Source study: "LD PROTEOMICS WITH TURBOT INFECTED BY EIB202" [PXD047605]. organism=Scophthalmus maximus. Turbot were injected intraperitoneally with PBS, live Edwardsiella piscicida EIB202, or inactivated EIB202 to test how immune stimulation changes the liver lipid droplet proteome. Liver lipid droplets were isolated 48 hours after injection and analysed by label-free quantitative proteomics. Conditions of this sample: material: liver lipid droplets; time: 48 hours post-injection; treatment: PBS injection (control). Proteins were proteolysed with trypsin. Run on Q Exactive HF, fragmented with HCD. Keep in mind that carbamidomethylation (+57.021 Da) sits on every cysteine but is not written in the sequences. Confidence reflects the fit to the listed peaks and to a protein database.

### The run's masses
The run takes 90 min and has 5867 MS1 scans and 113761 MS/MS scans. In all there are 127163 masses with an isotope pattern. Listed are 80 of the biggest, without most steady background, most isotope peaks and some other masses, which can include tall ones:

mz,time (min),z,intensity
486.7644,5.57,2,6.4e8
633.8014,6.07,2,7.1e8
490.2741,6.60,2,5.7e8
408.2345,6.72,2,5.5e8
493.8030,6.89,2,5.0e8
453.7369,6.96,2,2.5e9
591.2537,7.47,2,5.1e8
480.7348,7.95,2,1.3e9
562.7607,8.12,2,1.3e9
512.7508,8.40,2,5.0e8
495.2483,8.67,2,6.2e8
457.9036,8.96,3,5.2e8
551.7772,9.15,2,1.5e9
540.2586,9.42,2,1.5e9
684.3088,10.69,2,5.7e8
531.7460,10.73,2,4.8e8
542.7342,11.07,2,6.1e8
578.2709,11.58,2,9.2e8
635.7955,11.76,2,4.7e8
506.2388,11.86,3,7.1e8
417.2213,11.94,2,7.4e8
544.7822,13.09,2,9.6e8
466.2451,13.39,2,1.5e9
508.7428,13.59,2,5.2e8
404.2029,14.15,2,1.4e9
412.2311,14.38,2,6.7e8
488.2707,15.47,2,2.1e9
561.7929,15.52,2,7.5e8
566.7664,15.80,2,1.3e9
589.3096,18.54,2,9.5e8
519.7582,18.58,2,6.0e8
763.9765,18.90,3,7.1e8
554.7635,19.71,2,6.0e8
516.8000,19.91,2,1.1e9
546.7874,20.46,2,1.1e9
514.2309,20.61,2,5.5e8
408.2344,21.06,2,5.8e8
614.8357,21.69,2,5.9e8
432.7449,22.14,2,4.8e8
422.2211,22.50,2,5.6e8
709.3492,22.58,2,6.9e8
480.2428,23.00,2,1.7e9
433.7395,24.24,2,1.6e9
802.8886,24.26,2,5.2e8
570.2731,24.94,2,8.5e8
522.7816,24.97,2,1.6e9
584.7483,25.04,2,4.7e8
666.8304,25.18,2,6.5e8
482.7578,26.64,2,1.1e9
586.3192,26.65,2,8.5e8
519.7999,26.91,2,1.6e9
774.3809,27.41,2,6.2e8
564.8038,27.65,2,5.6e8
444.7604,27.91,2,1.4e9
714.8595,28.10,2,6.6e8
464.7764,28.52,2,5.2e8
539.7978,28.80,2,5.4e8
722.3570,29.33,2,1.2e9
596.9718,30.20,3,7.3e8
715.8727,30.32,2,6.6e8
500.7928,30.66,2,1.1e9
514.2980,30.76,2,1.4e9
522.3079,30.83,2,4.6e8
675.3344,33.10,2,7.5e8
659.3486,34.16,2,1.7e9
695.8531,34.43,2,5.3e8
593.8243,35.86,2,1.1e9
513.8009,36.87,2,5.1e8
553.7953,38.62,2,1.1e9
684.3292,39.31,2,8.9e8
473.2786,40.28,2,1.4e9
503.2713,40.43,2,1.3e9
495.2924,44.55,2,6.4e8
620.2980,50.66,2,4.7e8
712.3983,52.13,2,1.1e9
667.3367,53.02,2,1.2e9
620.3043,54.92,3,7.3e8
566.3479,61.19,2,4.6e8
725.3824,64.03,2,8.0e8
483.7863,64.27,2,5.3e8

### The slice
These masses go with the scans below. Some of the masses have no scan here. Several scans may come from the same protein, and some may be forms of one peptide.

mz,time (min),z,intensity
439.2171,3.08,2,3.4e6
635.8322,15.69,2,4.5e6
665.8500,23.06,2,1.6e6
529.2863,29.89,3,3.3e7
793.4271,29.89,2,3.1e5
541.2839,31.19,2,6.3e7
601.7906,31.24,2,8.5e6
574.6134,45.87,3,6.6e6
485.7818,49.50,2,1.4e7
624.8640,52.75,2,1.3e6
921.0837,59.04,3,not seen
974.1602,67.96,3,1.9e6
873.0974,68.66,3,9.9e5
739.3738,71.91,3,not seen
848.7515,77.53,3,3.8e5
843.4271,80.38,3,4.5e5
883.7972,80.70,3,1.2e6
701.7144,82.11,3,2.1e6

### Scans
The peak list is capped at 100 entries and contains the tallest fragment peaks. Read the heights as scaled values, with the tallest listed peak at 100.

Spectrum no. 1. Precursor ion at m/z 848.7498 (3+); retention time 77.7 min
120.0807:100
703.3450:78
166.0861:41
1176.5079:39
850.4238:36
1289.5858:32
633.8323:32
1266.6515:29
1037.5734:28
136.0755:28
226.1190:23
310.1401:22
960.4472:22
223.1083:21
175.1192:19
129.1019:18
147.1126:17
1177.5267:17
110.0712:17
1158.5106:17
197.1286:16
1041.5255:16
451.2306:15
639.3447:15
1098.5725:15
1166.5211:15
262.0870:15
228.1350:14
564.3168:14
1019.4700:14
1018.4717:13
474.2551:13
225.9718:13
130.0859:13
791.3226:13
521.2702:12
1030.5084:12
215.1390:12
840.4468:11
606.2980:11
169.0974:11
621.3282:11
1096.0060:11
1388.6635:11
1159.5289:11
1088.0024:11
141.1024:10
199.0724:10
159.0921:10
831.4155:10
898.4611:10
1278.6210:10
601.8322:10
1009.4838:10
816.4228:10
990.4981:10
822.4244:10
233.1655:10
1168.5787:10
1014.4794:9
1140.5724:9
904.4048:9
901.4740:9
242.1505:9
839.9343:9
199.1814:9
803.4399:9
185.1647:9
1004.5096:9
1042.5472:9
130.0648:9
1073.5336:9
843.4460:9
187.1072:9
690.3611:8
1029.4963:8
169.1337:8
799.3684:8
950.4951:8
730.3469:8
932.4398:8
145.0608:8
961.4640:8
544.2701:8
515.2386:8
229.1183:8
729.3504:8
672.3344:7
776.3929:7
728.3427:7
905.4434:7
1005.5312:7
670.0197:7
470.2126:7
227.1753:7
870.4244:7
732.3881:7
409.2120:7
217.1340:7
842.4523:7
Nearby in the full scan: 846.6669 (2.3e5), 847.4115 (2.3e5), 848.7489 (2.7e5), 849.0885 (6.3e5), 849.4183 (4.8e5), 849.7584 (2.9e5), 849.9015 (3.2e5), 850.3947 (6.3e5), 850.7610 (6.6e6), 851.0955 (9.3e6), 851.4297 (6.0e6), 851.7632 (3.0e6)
Likeliest peptide: IWCEAMLNFLPAGPQLPPM(ox)QSK - 90%
From: Ig-like domain-containing protein (A0A8D2ZSX6)
Interpreted peaks: Imm-F at 120.0807, y1-H2O at 129.1019, y1-NH3 at 130.0859, y1 at 147.1126, Imm-W at 159.0921, internal PAG at 226.1190, internal PAGPQ at 451.2306, y9(2+) at 521.2702, internal PAGPQL at 564.3168, y12-CH4SO(2+) at 601.8322, y5 at 606.2980, y12(2+) at 633.8323, y6-CH4SO at 639.3447, y13(2+) at 690.3611, y6 at 703.3450, b6 at 791.3226, y7 at 816.4228, b7 at 904.4048, y9 at 1041.5255, y10 at 1098.5725, y12 at 1266.6515, b10 at 1278.6210

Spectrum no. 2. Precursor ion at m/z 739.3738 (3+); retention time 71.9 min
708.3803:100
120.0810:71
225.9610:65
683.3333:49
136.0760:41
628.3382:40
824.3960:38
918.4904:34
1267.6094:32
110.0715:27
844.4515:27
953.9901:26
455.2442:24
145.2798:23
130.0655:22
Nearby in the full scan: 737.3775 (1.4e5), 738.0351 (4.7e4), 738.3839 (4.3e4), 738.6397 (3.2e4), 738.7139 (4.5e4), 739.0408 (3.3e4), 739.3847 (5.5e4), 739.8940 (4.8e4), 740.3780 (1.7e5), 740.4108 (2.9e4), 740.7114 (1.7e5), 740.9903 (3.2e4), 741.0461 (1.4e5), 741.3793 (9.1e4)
Likeliest peptide: no confident match

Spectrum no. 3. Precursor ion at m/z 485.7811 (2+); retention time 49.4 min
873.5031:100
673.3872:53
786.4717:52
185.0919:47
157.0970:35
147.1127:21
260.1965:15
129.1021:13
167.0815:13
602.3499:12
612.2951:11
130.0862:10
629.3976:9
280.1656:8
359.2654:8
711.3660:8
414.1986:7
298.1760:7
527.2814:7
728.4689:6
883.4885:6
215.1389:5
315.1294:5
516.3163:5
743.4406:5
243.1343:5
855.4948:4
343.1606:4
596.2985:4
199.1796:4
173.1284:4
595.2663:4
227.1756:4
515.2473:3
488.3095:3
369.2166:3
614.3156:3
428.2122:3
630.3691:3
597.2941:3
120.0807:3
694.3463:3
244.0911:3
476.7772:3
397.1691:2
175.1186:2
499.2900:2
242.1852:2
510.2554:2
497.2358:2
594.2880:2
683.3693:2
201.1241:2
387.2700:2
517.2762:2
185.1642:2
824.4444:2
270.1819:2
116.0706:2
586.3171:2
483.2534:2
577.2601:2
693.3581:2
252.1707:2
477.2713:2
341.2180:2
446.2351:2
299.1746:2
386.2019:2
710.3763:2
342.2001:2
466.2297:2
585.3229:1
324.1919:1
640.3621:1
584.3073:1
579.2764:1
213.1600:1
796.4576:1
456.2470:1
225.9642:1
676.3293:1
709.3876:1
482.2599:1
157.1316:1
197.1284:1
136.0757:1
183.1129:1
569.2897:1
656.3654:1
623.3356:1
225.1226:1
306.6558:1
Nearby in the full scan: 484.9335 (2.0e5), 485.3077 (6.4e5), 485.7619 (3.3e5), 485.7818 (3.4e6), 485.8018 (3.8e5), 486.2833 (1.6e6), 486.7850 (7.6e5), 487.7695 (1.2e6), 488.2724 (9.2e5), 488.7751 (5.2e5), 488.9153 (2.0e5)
Likeliest peptide: PSAASPTVIK - 50%; SPAASPTVIK - 20%; PSLLTPSGAK - 5%; none of these - 25%
Interpreted peaks under the best match: y1-H2O at 129.1021, y1-NH3 at 130.0862, y1 at 147.1127, a2 at 157.0970, b2-H2O at 167.0815, internal TV-CO at 173.1284, internal TV-H2O at 183.1129, b2 at 185.0919, internal VI-CO at 185.1642, internal TV at 201.1241, internal VI at 213.1600, y2-H2O at 242.1852, y2 at 260.1965, y5-H2O(2+) at 270.1819, internal PTV-H2O at 280.1656, internal PTV at 298.1760, y3 at 359.2654, a5 at 386.2019, b5 at 414.1986, p-H2O(2+) at 476.7772, p-NH3(2+) at 477.2713, a7 at 584.3073, b7-H2O at 594.2880, b7 at 612.2951, a8 at 683.3693, b8-H2O at 693.3581, b8 at 711.3660, y8 at 786.4717, a9 at 796.4576, b9 at 824.4444, y9-H2O at 855.4948, y9 at 873.5031
Further peaks fit a co-eluting peptide: ELVLEVIR/2 at m/z 485.80, with y1 at 175.1186, b2 at 243.1343, b3 at 342.2001, y3 at 387.2700, y4 at 516.3163, y5 at 629.3976, y6 at 728.4689

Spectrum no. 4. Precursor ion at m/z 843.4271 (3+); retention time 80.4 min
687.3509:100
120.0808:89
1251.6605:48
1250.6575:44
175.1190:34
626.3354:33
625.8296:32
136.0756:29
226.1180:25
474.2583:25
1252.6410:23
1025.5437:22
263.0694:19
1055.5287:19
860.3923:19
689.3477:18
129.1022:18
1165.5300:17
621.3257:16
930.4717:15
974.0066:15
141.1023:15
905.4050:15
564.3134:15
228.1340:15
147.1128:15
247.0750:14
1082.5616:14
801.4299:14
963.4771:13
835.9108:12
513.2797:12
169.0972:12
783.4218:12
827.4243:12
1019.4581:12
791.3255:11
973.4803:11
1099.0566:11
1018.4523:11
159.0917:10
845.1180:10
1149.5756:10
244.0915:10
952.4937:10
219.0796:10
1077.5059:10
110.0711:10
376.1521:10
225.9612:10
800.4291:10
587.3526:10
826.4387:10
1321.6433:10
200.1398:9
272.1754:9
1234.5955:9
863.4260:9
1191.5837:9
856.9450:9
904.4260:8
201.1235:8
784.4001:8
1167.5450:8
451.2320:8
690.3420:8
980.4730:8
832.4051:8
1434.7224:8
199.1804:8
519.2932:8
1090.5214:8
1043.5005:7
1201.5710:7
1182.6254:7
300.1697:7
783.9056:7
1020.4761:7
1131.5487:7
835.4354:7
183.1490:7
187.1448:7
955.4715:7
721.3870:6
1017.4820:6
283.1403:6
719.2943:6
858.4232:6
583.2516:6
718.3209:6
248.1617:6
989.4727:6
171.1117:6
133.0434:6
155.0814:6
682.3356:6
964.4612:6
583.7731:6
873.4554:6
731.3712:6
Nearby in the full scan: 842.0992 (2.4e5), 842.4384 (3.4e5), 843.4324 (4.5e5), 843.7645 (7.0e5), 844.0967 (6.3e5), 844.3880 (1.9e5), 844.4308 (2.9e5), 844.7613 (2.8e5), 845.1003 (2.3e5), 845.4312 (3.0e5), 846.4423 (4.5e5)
Relative to scan 1, the neutral mass is about 15.97 Da lighter. Recurring here: that scan's b6 and y1. Moved by the same mass, divided by the ion's charge: scan 1's y9 to 1025.5437, y9(2+) to 513.2797, y12 to 1250.6575.
Likeliest peptide: IWCEAMLNFLPAGPQLPPMQSK - 90%
From: Ig-like domain-containing protein (A0A8D2ZSX6)
Interpreted peaks: Imm-F at 120.0808, y1-H2O at 129.1022, Imm-C(cam) at 133.0434, y1 at 147.1128, Imm-W at 159.0917, internal PAG at 226.1180, a2 at 272.1754, internal GPQ at 283.1403, b2 at 300.1697, internal PAGPQ at 451.2320, y9(2+) at 513.2797, internal PAGPQL at 564.3134, y12(2+) at 625.8296, y12(2+) isotope at 626.3354, y6 at 687.3509, y7-NH3 at 783.4218, b6 at 791.3255, y7 at 800.4291, b8 at 1018.4523, b8 isotope at 1019.4581, y9 at 1025.5437, y10 at 1082.5616, b9 at 1165.5300, y12 at 1250.6575, y12 isotope at 1251.6605

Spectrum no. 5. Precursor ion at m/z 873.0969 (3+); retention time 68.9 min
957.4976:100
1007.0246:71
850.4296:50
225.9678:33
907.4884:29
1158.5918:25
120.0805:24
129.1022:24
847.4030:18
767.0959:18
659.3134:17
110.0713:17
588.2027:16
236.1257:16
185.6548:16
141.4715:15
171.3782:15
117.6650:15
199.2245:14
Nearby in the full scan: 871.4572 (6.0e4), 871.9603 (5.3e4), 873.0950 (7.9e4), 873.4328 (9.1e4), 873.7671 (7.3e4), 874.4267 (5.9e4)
Likeliest peptide: none found

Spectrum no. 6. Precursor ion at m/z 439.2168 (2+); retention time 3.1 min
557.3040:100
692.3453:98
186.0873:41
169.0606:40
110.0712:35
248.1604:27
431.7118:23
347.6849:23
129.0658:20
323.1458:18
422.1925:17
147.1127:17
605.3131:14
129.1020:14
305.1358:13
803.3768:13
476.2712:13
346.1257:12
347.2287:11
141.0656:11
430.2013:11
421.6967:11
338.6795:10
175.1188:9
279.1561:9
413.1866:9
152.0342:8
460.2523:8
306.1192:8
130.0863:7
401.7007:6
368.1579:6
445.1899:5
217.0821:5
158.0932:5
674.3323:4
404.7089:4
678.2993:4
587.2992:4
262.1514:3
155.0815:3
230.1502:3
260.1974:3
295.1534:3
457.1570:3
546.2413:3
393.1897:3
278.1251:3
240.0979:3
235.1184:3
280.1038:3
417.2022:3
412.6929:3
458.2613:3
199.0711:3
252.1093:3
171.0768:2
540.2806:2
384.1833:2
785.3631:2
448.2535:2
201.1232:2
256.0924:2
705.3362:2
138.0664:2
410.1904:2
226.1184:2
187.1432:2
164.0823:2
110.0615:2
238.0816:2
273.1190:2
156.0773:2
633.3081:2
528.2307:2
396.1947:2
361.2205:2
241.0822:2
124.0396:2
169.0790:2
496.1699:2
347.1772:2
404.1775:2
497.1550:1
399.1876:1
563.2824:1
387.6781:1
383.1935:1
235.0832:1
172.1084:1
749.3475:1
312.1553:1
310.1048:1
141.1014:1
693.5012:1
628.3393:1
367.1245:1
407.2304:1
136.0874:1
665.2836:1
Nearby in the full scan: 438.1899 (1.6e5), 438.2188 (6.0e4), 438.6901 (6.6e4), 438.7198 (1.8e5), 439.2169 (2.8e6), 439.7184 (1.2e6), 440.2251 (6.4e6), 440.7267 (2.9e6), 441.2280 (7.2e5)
Likeliest peptide: GQSEEVTK - 98%
From: Large ribosomal subunit protein eL24 (F2P81_021322, A0A2U9C9K3)
Interpreted peaks: y1-H2O at 129.1020, y1-NH3 at 130.0863, y1 at 147.1127, a2 at 158.0932, b2-NH3 at 169.0606, b2 at 186.0873, y2-H2O at 230.1502, y2 at 248.1604, b3-NH3 at 256.0924, b3 at 273.1190, internal SEE at 346.1257, y3 at 347.2287, y7-H2O(2+) at 401.7007, internal SEEV at 445.1899, y4-H2O at 458.2613, y4 at 476.2712, y5-H2O at 587.2992, y5 at 605.3131, y6-H2O at 674.3323, y6 at 692.3453, y7-NH3 at 803.3768

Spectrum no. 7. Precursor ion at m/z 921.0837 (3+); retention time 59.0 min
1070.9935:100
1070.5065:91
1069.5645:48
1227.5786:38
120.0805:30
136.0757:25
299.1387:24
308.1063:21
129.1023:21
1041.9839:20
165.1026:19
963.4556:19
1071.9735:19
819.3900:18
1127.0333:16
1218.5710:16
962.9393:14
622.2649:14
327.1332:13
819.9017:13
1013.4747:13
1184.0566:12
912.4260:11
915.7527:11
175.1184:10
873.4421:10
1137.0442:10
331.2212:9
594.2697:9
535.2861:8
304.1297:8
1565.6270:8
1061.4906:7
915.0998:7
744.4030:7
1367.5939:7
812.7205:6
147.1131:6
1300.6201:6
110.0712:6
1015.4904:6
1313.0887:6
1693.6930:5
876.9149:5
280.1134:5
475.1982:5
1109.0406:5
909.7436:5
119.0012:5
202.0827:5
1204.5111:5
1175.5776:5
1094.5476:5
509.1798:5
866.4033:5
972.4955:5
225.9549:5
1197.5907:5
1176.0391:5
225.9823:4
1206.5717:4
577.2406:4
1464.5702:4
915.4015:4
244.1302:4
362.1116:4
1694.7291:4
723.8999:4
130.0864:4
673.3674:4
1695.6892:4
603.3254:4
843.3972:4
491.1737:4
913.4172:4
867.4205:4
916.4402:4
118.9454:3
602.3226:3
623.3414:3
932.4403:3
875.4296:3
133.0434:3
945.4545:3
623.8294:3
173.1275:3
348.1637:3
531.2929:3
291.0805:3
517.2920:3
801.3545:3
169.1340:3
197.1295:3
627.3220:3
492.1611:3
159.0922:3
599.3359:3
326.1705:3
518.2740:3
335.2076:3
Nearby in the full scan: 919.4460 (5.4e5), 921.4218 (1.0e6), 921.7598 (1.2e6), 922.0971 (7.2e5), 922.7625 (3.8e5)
Likeliest peptide: FCSNLGGTTADTMCPILEFEADRR - 99%
From: V-type proton ATPase subunit (atp6v0d1, A0A8D3DHV1)
Interpreted peaks: Imm-F at 120.0805, Imm-C(cam) at 133.0434, y1 at 175.1184, a2 at 280.1134, b2 at 308.1063, y2 at 331.2212, internal CSN at 362.1116, internal CSNL at 475.1982, b4-H2O at 491.1737, b4-NH3 at 492.1611, b4 at 509.1798, y4 at 517.2920, y8(2+) at 518.2740, a5 at 594.2697, b5 at 622.2649, y10(2+) at 623.3414, y13(2+) at 819.3900, y14(2+) at 876.9149, y15(2+) at 912.4260, p-NH3(3+) at 915.4015, y16(2+) at 962.9393, y17(2+) at 1013.4747, y18(2+) at 1041.9839, y19-H2O(2+) at 1061.4906, y19(2+) at 1070.5065, y20(2+) at 1127.0333, y21(2+) at 1184.0566, y22-H2O(2+) at 1218.5710, y22(2+) at 1227.5786

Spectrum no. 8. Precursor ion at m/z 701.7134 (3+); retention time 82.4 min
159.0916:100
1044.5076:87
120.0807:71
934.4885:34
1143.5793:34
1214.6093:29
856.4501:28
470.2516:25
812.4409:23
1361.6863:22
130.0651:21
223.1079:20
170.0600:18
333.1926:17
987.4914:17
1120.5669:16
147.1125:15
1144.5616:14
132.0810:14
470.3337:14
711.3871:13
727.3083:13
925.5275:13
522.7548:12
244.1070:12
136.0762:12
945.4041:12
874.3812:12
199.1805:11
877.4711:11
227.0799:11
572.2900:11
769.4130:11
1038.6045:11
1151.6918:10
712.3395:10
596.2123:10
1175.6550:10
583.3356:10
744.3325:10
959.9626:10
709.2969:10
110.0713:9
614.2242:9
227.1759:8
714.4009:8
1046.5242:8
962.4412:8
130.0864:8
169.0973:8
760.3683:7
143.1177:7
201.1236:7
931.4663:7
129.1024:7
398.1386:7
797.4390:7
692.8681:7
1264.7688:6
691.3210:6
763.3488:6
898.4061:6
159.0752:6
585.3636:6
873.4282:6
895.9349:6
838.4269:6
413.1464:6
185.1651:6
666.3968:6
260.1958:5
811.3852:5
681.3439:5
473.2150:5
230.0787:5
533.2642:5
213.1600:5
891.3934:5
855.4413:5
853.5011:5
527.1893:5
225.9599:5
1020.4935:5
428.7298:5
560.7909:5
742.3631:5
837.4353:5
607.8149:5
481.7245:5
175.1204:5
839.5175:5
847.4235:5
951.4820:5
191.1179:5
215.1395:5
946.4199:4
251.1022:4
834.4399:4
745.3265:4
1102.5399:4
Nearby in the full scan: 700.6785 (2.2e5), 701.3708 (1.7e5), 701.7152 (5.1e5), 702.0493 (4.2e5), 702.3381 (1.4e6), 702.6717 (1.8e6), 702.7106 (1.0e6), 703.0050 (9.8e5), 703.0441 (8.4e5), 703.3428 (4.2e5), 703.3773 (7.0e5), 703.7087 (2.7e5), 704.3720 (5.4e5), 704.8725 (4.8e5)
Likeliest peptide: SYM(ox)IDNVILLITGTLHQR - 90%
From: V-type proton ATPase subunit (atp6v0d1, A0A8D3DHV1)
Interpreted peaks: Imm-H at 110.0713, Imm-Y at 136.0762, y1 at 175.1204, a2 at 223.1079, b2 at 251.1022, b3 at 398.1386, y6 at 711.3871, y7 at 812.4409, y15(2+) at 853.5011, y8 at 925.5275, y9 at 1038.6045, y10 at 1151.6918, y11 at 1264.7688

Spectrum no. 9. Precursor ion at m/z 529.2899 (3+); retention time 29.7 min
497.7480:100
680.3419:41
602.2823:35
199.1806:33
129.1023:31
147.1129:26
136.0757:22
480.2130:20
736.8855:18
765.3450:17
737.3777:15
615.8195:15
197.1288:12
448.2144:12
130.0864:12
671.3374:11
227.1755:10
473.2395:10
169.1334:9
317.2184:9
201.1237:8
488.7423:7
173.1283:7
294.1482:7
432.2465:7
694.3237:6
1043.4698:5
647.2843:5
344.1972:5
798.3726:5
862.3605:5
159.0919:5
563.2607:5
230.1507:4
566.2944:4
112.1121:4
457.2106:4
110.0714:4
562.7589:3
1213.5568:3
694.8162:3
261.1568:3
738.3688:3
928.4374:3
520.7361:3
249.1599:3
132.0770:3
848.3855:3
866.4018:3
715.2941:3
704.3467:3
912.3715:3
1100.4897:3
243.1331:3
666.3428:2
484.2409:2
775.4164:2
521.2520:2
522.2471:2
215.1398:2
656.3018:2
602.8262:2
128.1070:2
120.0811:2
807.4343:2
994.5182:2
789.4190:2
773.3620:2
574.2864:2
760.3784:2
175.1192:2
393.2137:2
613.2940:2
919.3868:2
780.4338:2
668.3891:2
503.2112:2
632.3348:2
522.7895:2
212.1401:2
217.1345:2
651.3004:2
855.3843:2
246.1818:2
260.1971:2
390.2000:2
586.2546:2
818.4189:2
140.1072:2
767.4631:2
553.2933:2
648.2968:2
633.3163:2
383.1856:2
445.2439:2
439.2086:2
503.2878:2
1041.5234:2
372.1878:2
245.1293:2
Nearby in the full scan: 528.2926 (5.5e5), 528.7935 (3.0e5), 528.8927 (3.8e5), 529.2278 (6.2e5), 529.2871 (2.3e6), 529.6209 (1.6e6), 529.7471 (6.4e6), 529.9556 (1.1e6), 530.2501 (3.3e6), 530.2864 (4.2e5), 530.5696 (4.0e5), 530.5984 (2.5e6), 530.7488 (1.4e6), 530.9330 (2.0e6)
Likeliest peptide: LLVEHGASIYIENK - 99%
From: 26S proteasome non-ATPase regulatory subunit 10 (SMAX5B_018954, A0A2U9C857)
Interpreted peaks: Imm-H at 110.0714, y1-H2O at 129.1023, y1-NH3 at 130.0864, Imm-Y at 136.0757, y1 at 147.1129, a2 at 199.1806, b2 at 227.1755, y2 at 261.1568, y3-H2O at 372.1878, y3 at 390.2000, y4 at 503.2878, y10(2+) at 566.2944, y5 at 666.3428, y12-H2O(2+) at 671.3374, y12(2+) at 680.3419, y13(2+) at 736.8855, b8-H2O at 789.4190, b8 at 807.4343, y9 at 994.5182

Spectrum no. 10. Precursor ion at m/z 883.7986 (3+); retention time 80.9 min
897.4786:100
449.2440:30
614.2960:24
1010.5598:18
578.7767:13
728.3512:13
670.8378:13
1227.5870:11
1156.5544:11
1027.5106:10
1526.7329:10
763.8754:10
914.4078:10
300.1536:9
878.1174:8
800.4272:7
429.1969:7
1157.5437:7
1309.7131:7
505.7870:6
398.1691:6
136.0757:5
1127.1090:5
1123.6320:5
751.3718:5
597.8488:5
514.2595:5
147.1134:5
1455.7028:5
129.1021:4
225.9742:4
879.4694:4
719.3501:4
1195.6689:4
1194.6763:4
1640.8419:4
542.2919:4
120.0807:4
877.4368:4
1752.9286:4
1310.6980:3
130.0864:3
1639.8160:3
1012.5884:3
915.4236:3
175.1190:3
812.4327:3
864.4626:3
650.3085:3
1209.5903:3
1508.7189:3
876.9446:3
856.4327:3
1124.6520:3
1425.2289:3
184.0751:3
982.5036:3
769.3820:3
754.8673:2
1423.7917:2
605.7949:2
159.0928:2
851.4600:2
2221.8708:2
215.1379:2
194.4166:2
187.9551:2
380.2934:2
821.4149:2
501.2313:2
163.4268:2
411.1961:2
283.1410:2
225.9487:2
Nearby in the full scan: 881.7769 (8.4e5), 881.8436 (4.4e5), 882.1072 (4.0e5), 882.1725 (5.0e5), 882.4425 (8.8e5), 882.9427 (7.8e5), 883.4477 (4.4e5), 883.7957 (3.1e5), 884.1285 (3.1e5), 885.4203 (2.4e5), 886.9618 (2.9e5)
Likeliest peptide: none found

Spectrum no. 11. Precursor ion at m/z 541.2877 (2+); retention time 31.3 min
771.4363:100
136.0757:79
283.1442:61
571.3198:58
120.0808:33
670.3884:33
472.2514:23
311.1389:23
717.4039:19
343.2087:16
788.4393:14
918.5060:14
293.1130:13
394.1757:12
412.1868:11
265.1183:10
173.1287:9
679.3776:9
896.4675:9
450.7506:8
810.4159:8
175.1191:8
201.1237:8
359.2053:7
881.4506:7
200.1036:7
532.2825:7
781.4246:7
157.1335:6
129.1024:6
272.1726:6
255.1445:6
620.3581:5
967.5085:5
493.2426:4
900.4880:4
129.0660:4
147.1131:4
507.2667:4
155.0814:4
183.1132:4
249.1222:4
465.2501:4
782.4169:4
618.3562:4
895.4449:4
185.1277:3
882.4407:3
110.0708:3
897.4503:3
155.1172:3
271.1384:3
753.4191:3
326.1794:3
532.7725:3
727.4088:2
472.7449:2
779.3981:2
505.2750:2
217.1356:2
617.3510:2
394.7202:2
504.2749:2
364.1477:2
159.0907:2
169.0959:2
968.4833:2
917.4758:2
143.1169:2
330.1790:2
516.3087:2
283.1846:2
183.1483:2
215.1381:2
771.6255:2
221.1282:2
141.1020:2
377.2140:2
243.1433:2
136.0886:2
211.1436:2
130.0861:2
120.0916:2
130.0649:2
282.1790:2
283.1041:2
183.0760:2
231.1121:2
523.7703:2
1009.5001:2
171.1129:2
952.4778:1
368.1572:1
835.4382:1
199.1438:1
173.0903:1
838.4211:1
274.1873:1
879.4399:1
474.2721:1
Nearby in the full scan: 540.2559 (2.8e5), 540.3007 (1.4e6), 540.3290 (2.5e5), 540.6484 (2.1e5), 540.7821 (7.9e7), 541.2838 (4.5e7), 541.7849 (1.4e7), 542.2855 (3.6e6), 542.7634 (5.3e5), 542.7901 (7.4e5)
Likeliest peptide: YFTVVEAPR - 99%
From: Ig-like domain-containing protein (A0A8D2ZSX6)
Interpreted peaks: Imm-F at 120.0808, Imm-Y at 136.0757, internal AP-CO at 141.1020, internal AP at 169.0959, internal TV-CO at 173.1287, y1 at 175.1191, internal TV-H2O at 183.1132, internal VV at 199.1438, internal TV at 201.1237, internal FT-CO at 221.1282, internal FT-H2O at 231.1121, internal FT at 249.1222, y2-NH3 at 255.1445, y2 at 272.1726, a2 at 283.1442, b2 at 311.1389, y3-NH3 at 326.1794, y3 at 343.2087, y7-H2O(2+) at 377.2140, b3-H2O at 394.1757, b3 at 412.1868, y8-H2O(2+) at 450.7506, y4 at 472.2514, b4-H2O at 493.2426, p-H2O(2+) at 532.2825, p-NH3(2+) at 532.7725, y5 at 571.3198, y6 at 670.3884, y7-H2O at 753.4191, y7 at 771.4363, y8-H2O at 900.4880, y8 at 918.5060

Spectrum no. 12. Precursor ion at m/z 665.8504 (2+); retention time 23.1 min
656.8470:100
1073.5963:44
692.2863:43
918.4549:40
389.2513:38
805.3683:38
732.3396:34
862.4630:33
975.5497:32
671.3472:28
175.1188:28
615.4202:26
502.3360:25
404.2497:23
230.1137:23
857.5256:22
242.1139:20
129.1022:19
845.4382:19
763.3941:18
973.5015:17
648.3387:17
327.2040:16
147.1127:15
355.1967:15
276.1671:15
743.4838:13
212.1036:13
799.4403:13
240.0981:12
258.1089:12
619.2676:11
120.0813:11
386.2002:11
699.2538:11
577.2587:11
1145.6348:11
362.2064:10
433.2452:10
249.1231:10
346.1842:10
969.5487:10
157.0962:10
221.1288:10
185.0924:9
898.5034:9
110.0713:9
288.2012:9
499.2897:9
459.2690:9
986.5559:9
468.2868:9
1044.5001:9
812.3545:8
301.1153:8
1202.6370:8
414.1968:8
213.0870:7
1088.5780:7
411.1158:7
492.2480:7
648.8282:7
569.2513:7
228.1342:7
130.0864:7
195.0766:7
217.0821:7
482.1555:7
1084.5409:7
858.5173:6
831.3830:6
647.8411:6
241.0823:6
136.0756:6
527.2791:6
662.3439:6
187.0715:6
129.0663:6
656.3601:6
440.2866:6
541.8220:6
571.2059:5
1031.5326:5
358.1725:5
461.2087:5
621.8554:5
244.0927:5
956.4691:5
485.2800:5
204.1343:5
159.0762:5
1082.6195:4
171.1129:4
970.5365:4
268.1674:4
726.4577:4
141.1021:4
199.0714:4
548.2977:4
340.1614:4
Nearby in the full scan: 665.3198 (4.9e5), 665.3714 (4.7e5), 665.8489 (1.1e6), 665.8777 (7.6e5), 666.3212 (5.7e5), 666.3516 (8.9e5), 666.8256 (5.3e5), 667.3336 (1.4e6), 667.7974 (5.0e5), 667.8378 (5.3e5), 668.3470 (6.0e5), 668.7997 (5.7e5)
Likeliest peptide: QESENQLILTR - 99%
From: Ig-like domain-containing protein (A0A8D2ZSX6)
Interpreted peaks: y1 at 175.1188, a2 at 230.1137, b2-H2O at 240.0981, b2-NH3 at 241.0823, b2 at 258.1089, y2 at 276.1671, y3 at 389.2513, y4 at 502.3360, b5-NH3 at 571.2059, y5 at 615.4202, p-H2O(2+) at 656.8470, b6-NH3 at 699.2538, y6-NH3 at 726.4577, y6 at 743.4838, y7 at 857.5256, y8 at 986.5559, y9 at 1073.5963, y10 at 1202.6370
Further peaks fit a co-eluting peptide: GATQQILDEAER/2 at m/z 665.83, with b2 at 129.0663, b4 at 358.1725, y5 at 619.2676, y7 at 845.4382, b9 at 956.4691, y8 at 973.5015

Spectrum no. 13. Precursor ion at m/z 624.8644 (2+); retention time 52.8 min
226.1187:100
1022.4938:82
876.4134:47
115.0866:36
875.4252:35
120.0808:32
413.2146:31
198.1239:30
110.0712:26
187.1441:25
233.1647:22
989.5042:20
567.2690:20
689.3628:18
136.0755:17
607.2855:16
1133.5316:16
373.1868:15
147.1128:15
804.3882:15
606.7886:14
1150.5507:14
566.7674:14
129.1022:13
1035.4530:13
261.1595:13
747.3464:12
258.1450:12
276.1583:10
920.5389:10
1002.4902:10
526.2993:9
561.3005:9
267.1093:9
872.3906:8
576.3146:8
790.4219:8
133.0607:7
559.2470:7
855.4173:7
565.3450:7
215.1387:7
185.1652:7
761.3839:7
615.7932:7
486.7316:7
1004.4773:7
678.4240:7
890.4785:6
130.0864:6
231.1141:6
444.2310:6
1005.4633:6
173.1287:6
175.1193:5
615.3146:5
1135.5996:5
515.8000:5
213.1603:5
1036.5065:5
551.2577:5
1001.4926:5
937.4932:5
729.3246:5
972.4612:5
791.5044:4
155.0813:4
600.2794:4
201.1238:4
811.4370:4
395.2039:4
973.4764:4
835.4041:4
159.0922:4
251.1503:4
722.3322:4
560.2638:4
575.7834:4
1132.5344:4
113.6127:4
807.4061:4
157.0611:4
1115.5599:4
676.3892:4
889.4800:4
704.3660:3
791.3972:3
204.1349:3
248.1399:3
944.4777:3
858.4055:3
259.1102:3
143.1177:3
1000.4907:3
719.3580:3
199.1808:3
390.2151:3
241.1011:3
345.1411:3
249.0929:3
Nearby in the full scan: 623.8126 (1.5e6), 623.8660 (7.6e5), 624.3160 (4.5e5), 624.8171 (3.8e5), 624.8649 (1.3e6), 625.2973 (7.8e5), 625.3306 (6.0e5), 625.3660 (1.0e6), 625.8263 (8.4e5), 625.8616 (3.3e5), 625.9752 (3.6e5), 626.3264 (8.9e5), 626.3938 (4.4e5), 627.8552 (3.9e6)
Likeliest peptide: LSQELLAAYIK - 85%; none of these - 15%
From: Small ribosomal subunit protein uS7m (MRPS7, A0A2U9CQG9)
Interpreted peaks: y1-H2O at 129.1022, y1-NH3 at 130.0864, Imm-Y at 136.0755, y1 at 147.1128, a2 at 173.1287, b2 at 201.1238, y9-H2O(2+) at 515.8000, y5 at 565.3450, y6 at 678.4240, y7 at 791.5044, y8 at 920.5389

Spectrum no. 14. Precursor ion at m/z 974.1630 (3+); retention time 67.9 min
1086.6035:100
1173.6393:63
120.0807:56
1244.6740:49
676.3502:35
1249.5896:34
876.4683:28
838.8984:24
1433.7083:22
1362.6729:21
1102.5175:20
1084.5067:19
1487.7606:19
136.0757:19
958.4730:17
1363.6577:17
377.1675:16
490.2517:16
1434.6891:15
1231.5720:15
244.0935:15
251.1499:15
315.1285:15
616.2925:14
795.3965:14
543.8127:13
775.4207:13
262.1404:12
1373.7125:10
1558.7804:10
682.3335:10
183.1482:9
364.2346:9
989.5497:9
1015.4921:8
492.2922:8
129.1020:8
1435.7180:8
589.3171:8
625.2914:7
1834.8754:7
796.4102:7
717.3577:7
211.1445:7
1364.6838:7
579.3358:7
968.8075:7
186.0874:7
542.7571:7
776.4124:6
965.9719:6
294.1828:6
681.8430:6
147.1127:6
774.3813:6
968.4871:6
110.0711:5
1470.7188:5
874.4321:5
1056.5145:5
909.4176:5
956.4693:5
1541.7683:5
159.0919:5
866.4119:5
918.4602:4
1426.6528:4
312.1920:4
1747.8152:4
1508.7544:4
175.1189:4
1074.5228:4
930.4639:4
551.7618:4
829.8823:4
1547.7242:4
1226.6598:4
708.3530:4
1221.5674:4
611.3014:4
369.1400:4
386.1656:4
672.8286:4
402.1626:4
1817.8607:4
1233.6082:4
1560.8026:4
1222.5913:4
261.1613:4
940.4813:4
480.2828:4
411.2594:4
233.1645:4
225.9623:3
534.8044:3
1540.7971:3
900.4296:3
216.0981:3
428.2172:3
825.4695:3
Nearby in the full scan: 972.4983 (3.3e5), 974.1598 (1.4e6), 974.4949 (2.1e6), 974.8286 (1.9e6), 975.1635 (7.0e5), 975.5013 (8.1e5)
Likeliest peptide: LHLQSTDYGSFLANEASPLTVSVIDDK - 90%
From: V-type proton ATPase subunit (atp6v0d1, A0A8D3DHV1)
Interpreted peaks: Imm-H at 110.0711, Imm-F at 120.0807, y1-H2O at 129.1020, Imm-Y at 136.0757, y1 at 147.1127, internal PL-CO at 183.1482, internal AN at 186.0874, internal PL at 211.1445, internal QS at 216.0981, internal FL-CO at 233.1645, internal NE at 244.0935, b2 at 251.1499, internal FL at 261.1613, y2 at 262.1404, internal PLT-H2O at 294.1828, internal PLT at 312.1920, internal ANE at 315.1285, b3 at 364.2346, y3 at 377.1675, internal ANEA at 386.1656, internal NEAS at 402.1626, internal PLTV at 411.2594, internal LANE at 428.2172, y4 at 490.2517, b4 at 492.2922, y10-H2O(2+) at 534.8044, b10-H2O(2+) at 542.7571, y10(2+) at 543.8127, b10(2+) at 551.7618, b5 at 579.3358, y5 at 589.3171, b11-H2O(2+) at 616.2925, b11(2+) at 625.2914, b12-H2O(2+) at 672.8286, y6 at 676.3502, b12(2+) at 681.8430, b13-H2O(2+) at 708.3530, b13(2+) at 717.3577, b14(2+) at 774.3813, y7 at 775.4207, b7 at 795.3965, b15-H2O(2+) at 829.8823, b15(2+) at 838.8984, b16(2+) at 874.4321, y8 at 876.4683, b17-NH3(2+) at 909.4176, a8 at 930.4639, b8 at 958.4730, p-NH3(3+) at 968.4871, y9 at 989.5497, b9 at 1015.4921, a10 at 1074.5228, b10-H2O at 1084.5067, y10 at 1086.6035, b10 at 1102.5175, y11 at 1173.6393, y12-H2O at 1226.6598, b11-H2O at 1231.5720, y12 at 1244.6740, b11 at 1249.5896, b12 at 1362.6729, y13 at 1373.7125, b13 at 1433.7083, y14-NH3 at 1470.7188, y14 at 1487.7606, y15-H2O at 1540.7971, y15-NH3 at 1541.7683, y15 at 1558.7804, b16 at 1747.8152, b17-NH3 at 1817.8607, b17 at 1834.8754

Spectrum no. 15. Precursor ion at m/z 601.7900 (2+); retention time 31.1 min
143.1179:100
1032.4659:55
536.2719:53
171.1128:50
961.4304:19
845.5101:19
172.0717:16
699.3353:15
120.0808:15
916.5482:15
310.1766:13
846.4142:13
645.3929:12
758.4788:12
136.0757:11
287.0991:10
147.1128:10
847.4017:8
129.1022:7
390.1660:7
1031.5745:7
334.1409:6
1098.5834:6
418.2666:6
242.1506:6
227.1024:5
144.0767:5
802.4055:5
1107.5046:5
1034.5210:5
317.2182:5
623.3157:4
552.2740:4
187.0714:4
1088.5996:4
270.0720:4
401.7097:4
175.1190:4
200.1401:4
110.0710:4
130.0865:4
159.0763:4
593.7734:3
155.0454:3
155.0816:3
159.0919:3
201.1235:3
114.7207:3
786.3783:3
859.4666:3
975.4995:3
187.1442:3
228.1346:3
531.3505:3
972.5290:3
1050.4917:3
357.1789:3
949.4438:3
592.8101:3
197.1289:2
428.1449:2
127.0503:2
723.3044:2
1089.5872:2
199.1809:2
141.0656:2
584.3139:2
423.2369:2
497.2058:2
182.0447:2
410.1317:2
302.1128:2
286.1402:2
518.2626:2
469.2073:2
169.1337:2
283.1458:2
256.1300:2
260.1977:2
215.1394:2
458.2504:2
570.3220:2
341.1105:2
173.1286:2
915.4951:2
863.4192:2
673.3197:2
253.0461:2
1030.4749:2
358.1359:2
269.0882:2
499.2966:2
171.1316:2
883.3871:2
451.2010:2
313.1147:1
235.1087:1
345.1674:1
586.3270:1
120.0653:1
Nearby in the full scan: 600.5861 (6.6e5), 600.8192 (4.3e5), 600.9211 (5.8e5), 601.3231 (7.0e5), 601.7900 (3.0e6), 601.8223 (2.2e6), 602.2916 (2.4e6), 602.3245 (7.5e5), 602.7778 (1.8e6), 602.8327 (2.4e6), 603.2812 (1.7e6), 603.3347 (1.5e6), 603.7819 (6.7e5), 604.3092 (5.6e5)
Likeliest peptide: AVADFYPEYK - 99%
From: V-type proton ATPase subunit (atp6v0d1, A0A8D3DHV1)
Interpreted peaks: Imm-F at 120.0808, y1-H2O at 129.1022, y1-NH3 at 130.0865, Imm-Y at 136.0757, a2 at 143.1179, y1 at 147.1128, internal AD-CO at 159.0763, b2 at 171.1128, internal AD at 187.0714, internal PE at 227.1024, b3 at 242.1506, internal VAD at 286.1402, y2 at 310.1766, internal ADF at 334.1409, b4 at 357.1789, internal YPE at 390.1660, internal ADFY at 497.2058, y4-H2O at 518.2626, y4 at 536.2719, y5 at 699.3353, y7 at 961.4304, y8 at 1032.4659
Further peaks fit a co-eluting peptide: NGDASINLTGLK/2 at m/z 601.82, with b2 at 172.0717, y2 at 260.1977, b3 at 287.0991, y3 at 317.2182, b4 at 358.1359, y4 at 418.2666, y5 at 531.3505, y6 at 645.3929, y7 at 758.4788, y8 at 845.5101, y9 at 916.5482, y10 at 1031.5745, y11 at 1088.5996

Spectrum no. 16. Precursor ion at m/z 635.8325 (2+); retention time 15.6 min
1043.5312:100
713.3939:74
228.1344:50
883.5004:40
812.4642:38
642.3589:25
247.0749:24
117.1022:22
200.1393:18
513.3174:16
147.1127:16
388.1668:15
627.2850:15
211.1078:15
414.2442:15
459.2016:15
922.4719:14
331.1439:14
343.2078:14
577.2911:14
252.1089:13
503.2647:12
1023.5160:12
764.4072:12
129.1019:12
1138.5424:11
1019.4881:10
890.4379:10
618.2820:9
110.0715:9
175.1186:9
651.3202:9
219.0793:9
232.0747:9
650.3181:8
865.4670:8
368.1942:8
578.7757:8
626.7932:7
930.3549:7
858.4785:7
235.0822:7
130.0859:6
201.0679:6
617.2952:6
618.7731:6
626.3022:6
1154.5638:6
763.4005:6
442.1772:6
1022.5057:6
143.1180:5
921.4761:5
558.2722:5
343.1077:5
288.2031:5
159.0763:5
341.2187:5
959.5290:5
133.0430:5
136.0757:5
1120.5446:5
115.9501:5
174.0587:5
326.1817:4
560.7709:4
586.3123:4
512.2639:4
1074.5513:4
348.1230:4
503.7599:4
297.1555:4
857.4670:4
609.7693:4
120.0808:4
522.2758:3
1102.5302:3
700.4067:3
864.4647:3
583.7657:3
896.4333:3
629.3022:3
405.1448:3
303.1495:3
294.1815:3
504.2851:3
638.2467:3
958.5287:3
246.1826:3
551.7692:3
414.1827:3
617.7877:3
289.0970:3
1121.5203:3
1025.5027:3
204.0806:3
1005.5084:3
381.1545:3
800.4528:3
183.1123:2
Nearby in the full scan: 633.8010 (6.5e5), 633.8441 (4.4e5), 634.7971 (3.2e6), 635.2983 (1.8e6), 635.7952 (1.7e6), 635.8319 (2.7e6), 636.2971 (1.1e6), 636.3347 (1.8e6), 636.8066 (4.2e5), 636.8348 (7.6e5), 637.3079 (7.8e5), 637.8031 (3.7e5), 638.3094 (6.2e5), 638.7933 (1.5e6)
Likeliest peptide: VQCAVAEVAPAR - 99%
From: Ig-like domain-containing protein (A0A8D2ZSX6)
Interpreted peaks: Imm-C(cam) at 133.0430, y1 at 175.1186, a2 at 200.1393, internal CA-CO at 204.0806, b2-NH3 at 211.1078, b2 at 228.1344, internal CA at 232.0747, internal QC at 289.0970, y3-NH3 at 326.1817, internal CAV at 331.1439, y3 at 343.2078, b3 at 388.1668, y4 at 414.2442, b4-NH3 at 442.1772, b4 at 459.2016, y5 at 513.3174, y10(2+) at 522.2758, b5 at 558.2722, y11-H2O(2+) at 577.2911, b6 at 629.3022, y6 at 642.3589, y7 at 713.3939, y8 at 812.4642, y9 at 883.5004, b10 at 1025.5027, y10 at 1043.5312, y11-NH3 at 1154.5638
Further peaks fit a co-eluting peptide: MDTGTIM(ox)EQVK/2 at m/z 634.80, with y1 at 147.1127, y2 at 246.1826, b2 at 247.0749, b3 at 348.1230, b4 at 405.1448, y5 at 650.3181, y6 at 763.4005, y8 at 921.4761

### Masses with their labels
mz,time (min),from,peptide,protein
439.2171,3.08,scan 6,GQSEEVTK,Large ribosomal subunit protein eL24 (A0A2U9C9K3)
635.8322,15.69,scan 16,VQCAVAEVAPAR,Ig-like domain-containing protein (A0A8D2ZSX6)
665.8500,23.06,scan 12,QESENQLILTR,Ig-like domain-containing protein (A0A8D2ZSX6)
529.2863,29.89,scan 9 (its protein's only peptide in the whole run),LLVEHGASIYIENK,26S proteasome non-ATPase regulatory subunit 10 (A0A2U9C857) (rests on one peptide)
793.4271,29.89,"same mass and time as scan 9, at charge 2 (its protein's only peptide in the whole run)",LLVEHGASIYIENK,26S proteasome non-ATPase regulatory subunit 10 (A0A2U9C857) (rests on one peptide)
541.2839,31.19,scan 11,YFTVVEAPR,Ig-like domain-containing protein (A0A8D2ZSX6)
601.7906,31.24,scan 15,AVADFYPEYK,atp6v0d1
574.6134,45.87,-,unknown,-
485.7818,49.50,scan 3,PSAASPTVIK (uncertain),-
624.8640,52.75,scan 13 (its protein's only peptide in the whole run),LSQELLAAYIK,MRPS7 (rests on one peptide)
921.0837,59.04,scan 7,FCSNLGGTTADTMCPILEFEADRR,atp6v0d1
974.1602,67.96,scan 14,LHLQSTDYGSFLANEASPLTVSVIDDK,atp6v0d1
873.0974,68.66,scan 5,unknown,-
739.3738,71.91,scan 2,unknown,-
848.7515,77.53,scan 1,IWCEAMLNFLPAGPQLPPM(ox)QSK,Ig-like domain-containing protein (A0A8D2ZSX6)
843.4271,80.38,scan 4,IWCEAMLNFLPAGPQLPPMQSK,Ig-like domain-containing protein (A0A8D2ZSX6)
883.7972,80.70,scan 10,unknown,-
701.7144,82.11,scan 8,SYM(ox)IDNVILLITGTLHQR,atp6v0d1

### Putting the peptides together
- Scans 1, 4, 11, 12 and 16: 4 peptides of Ig-like domain-containing protein (A0A8D2ZSX6). These scans cover residues 131-142, 187-208, 264-274 and 296-304 of its 351 residues.
- Scans 7, 8, 14 and 15: 4 peptides of V-type proton ATPase subunit (atp6v0d1, A0A8D3DHV1). These scans cover residues 78-104, 134-151, 233-256 and 303-312 of its 388 residues.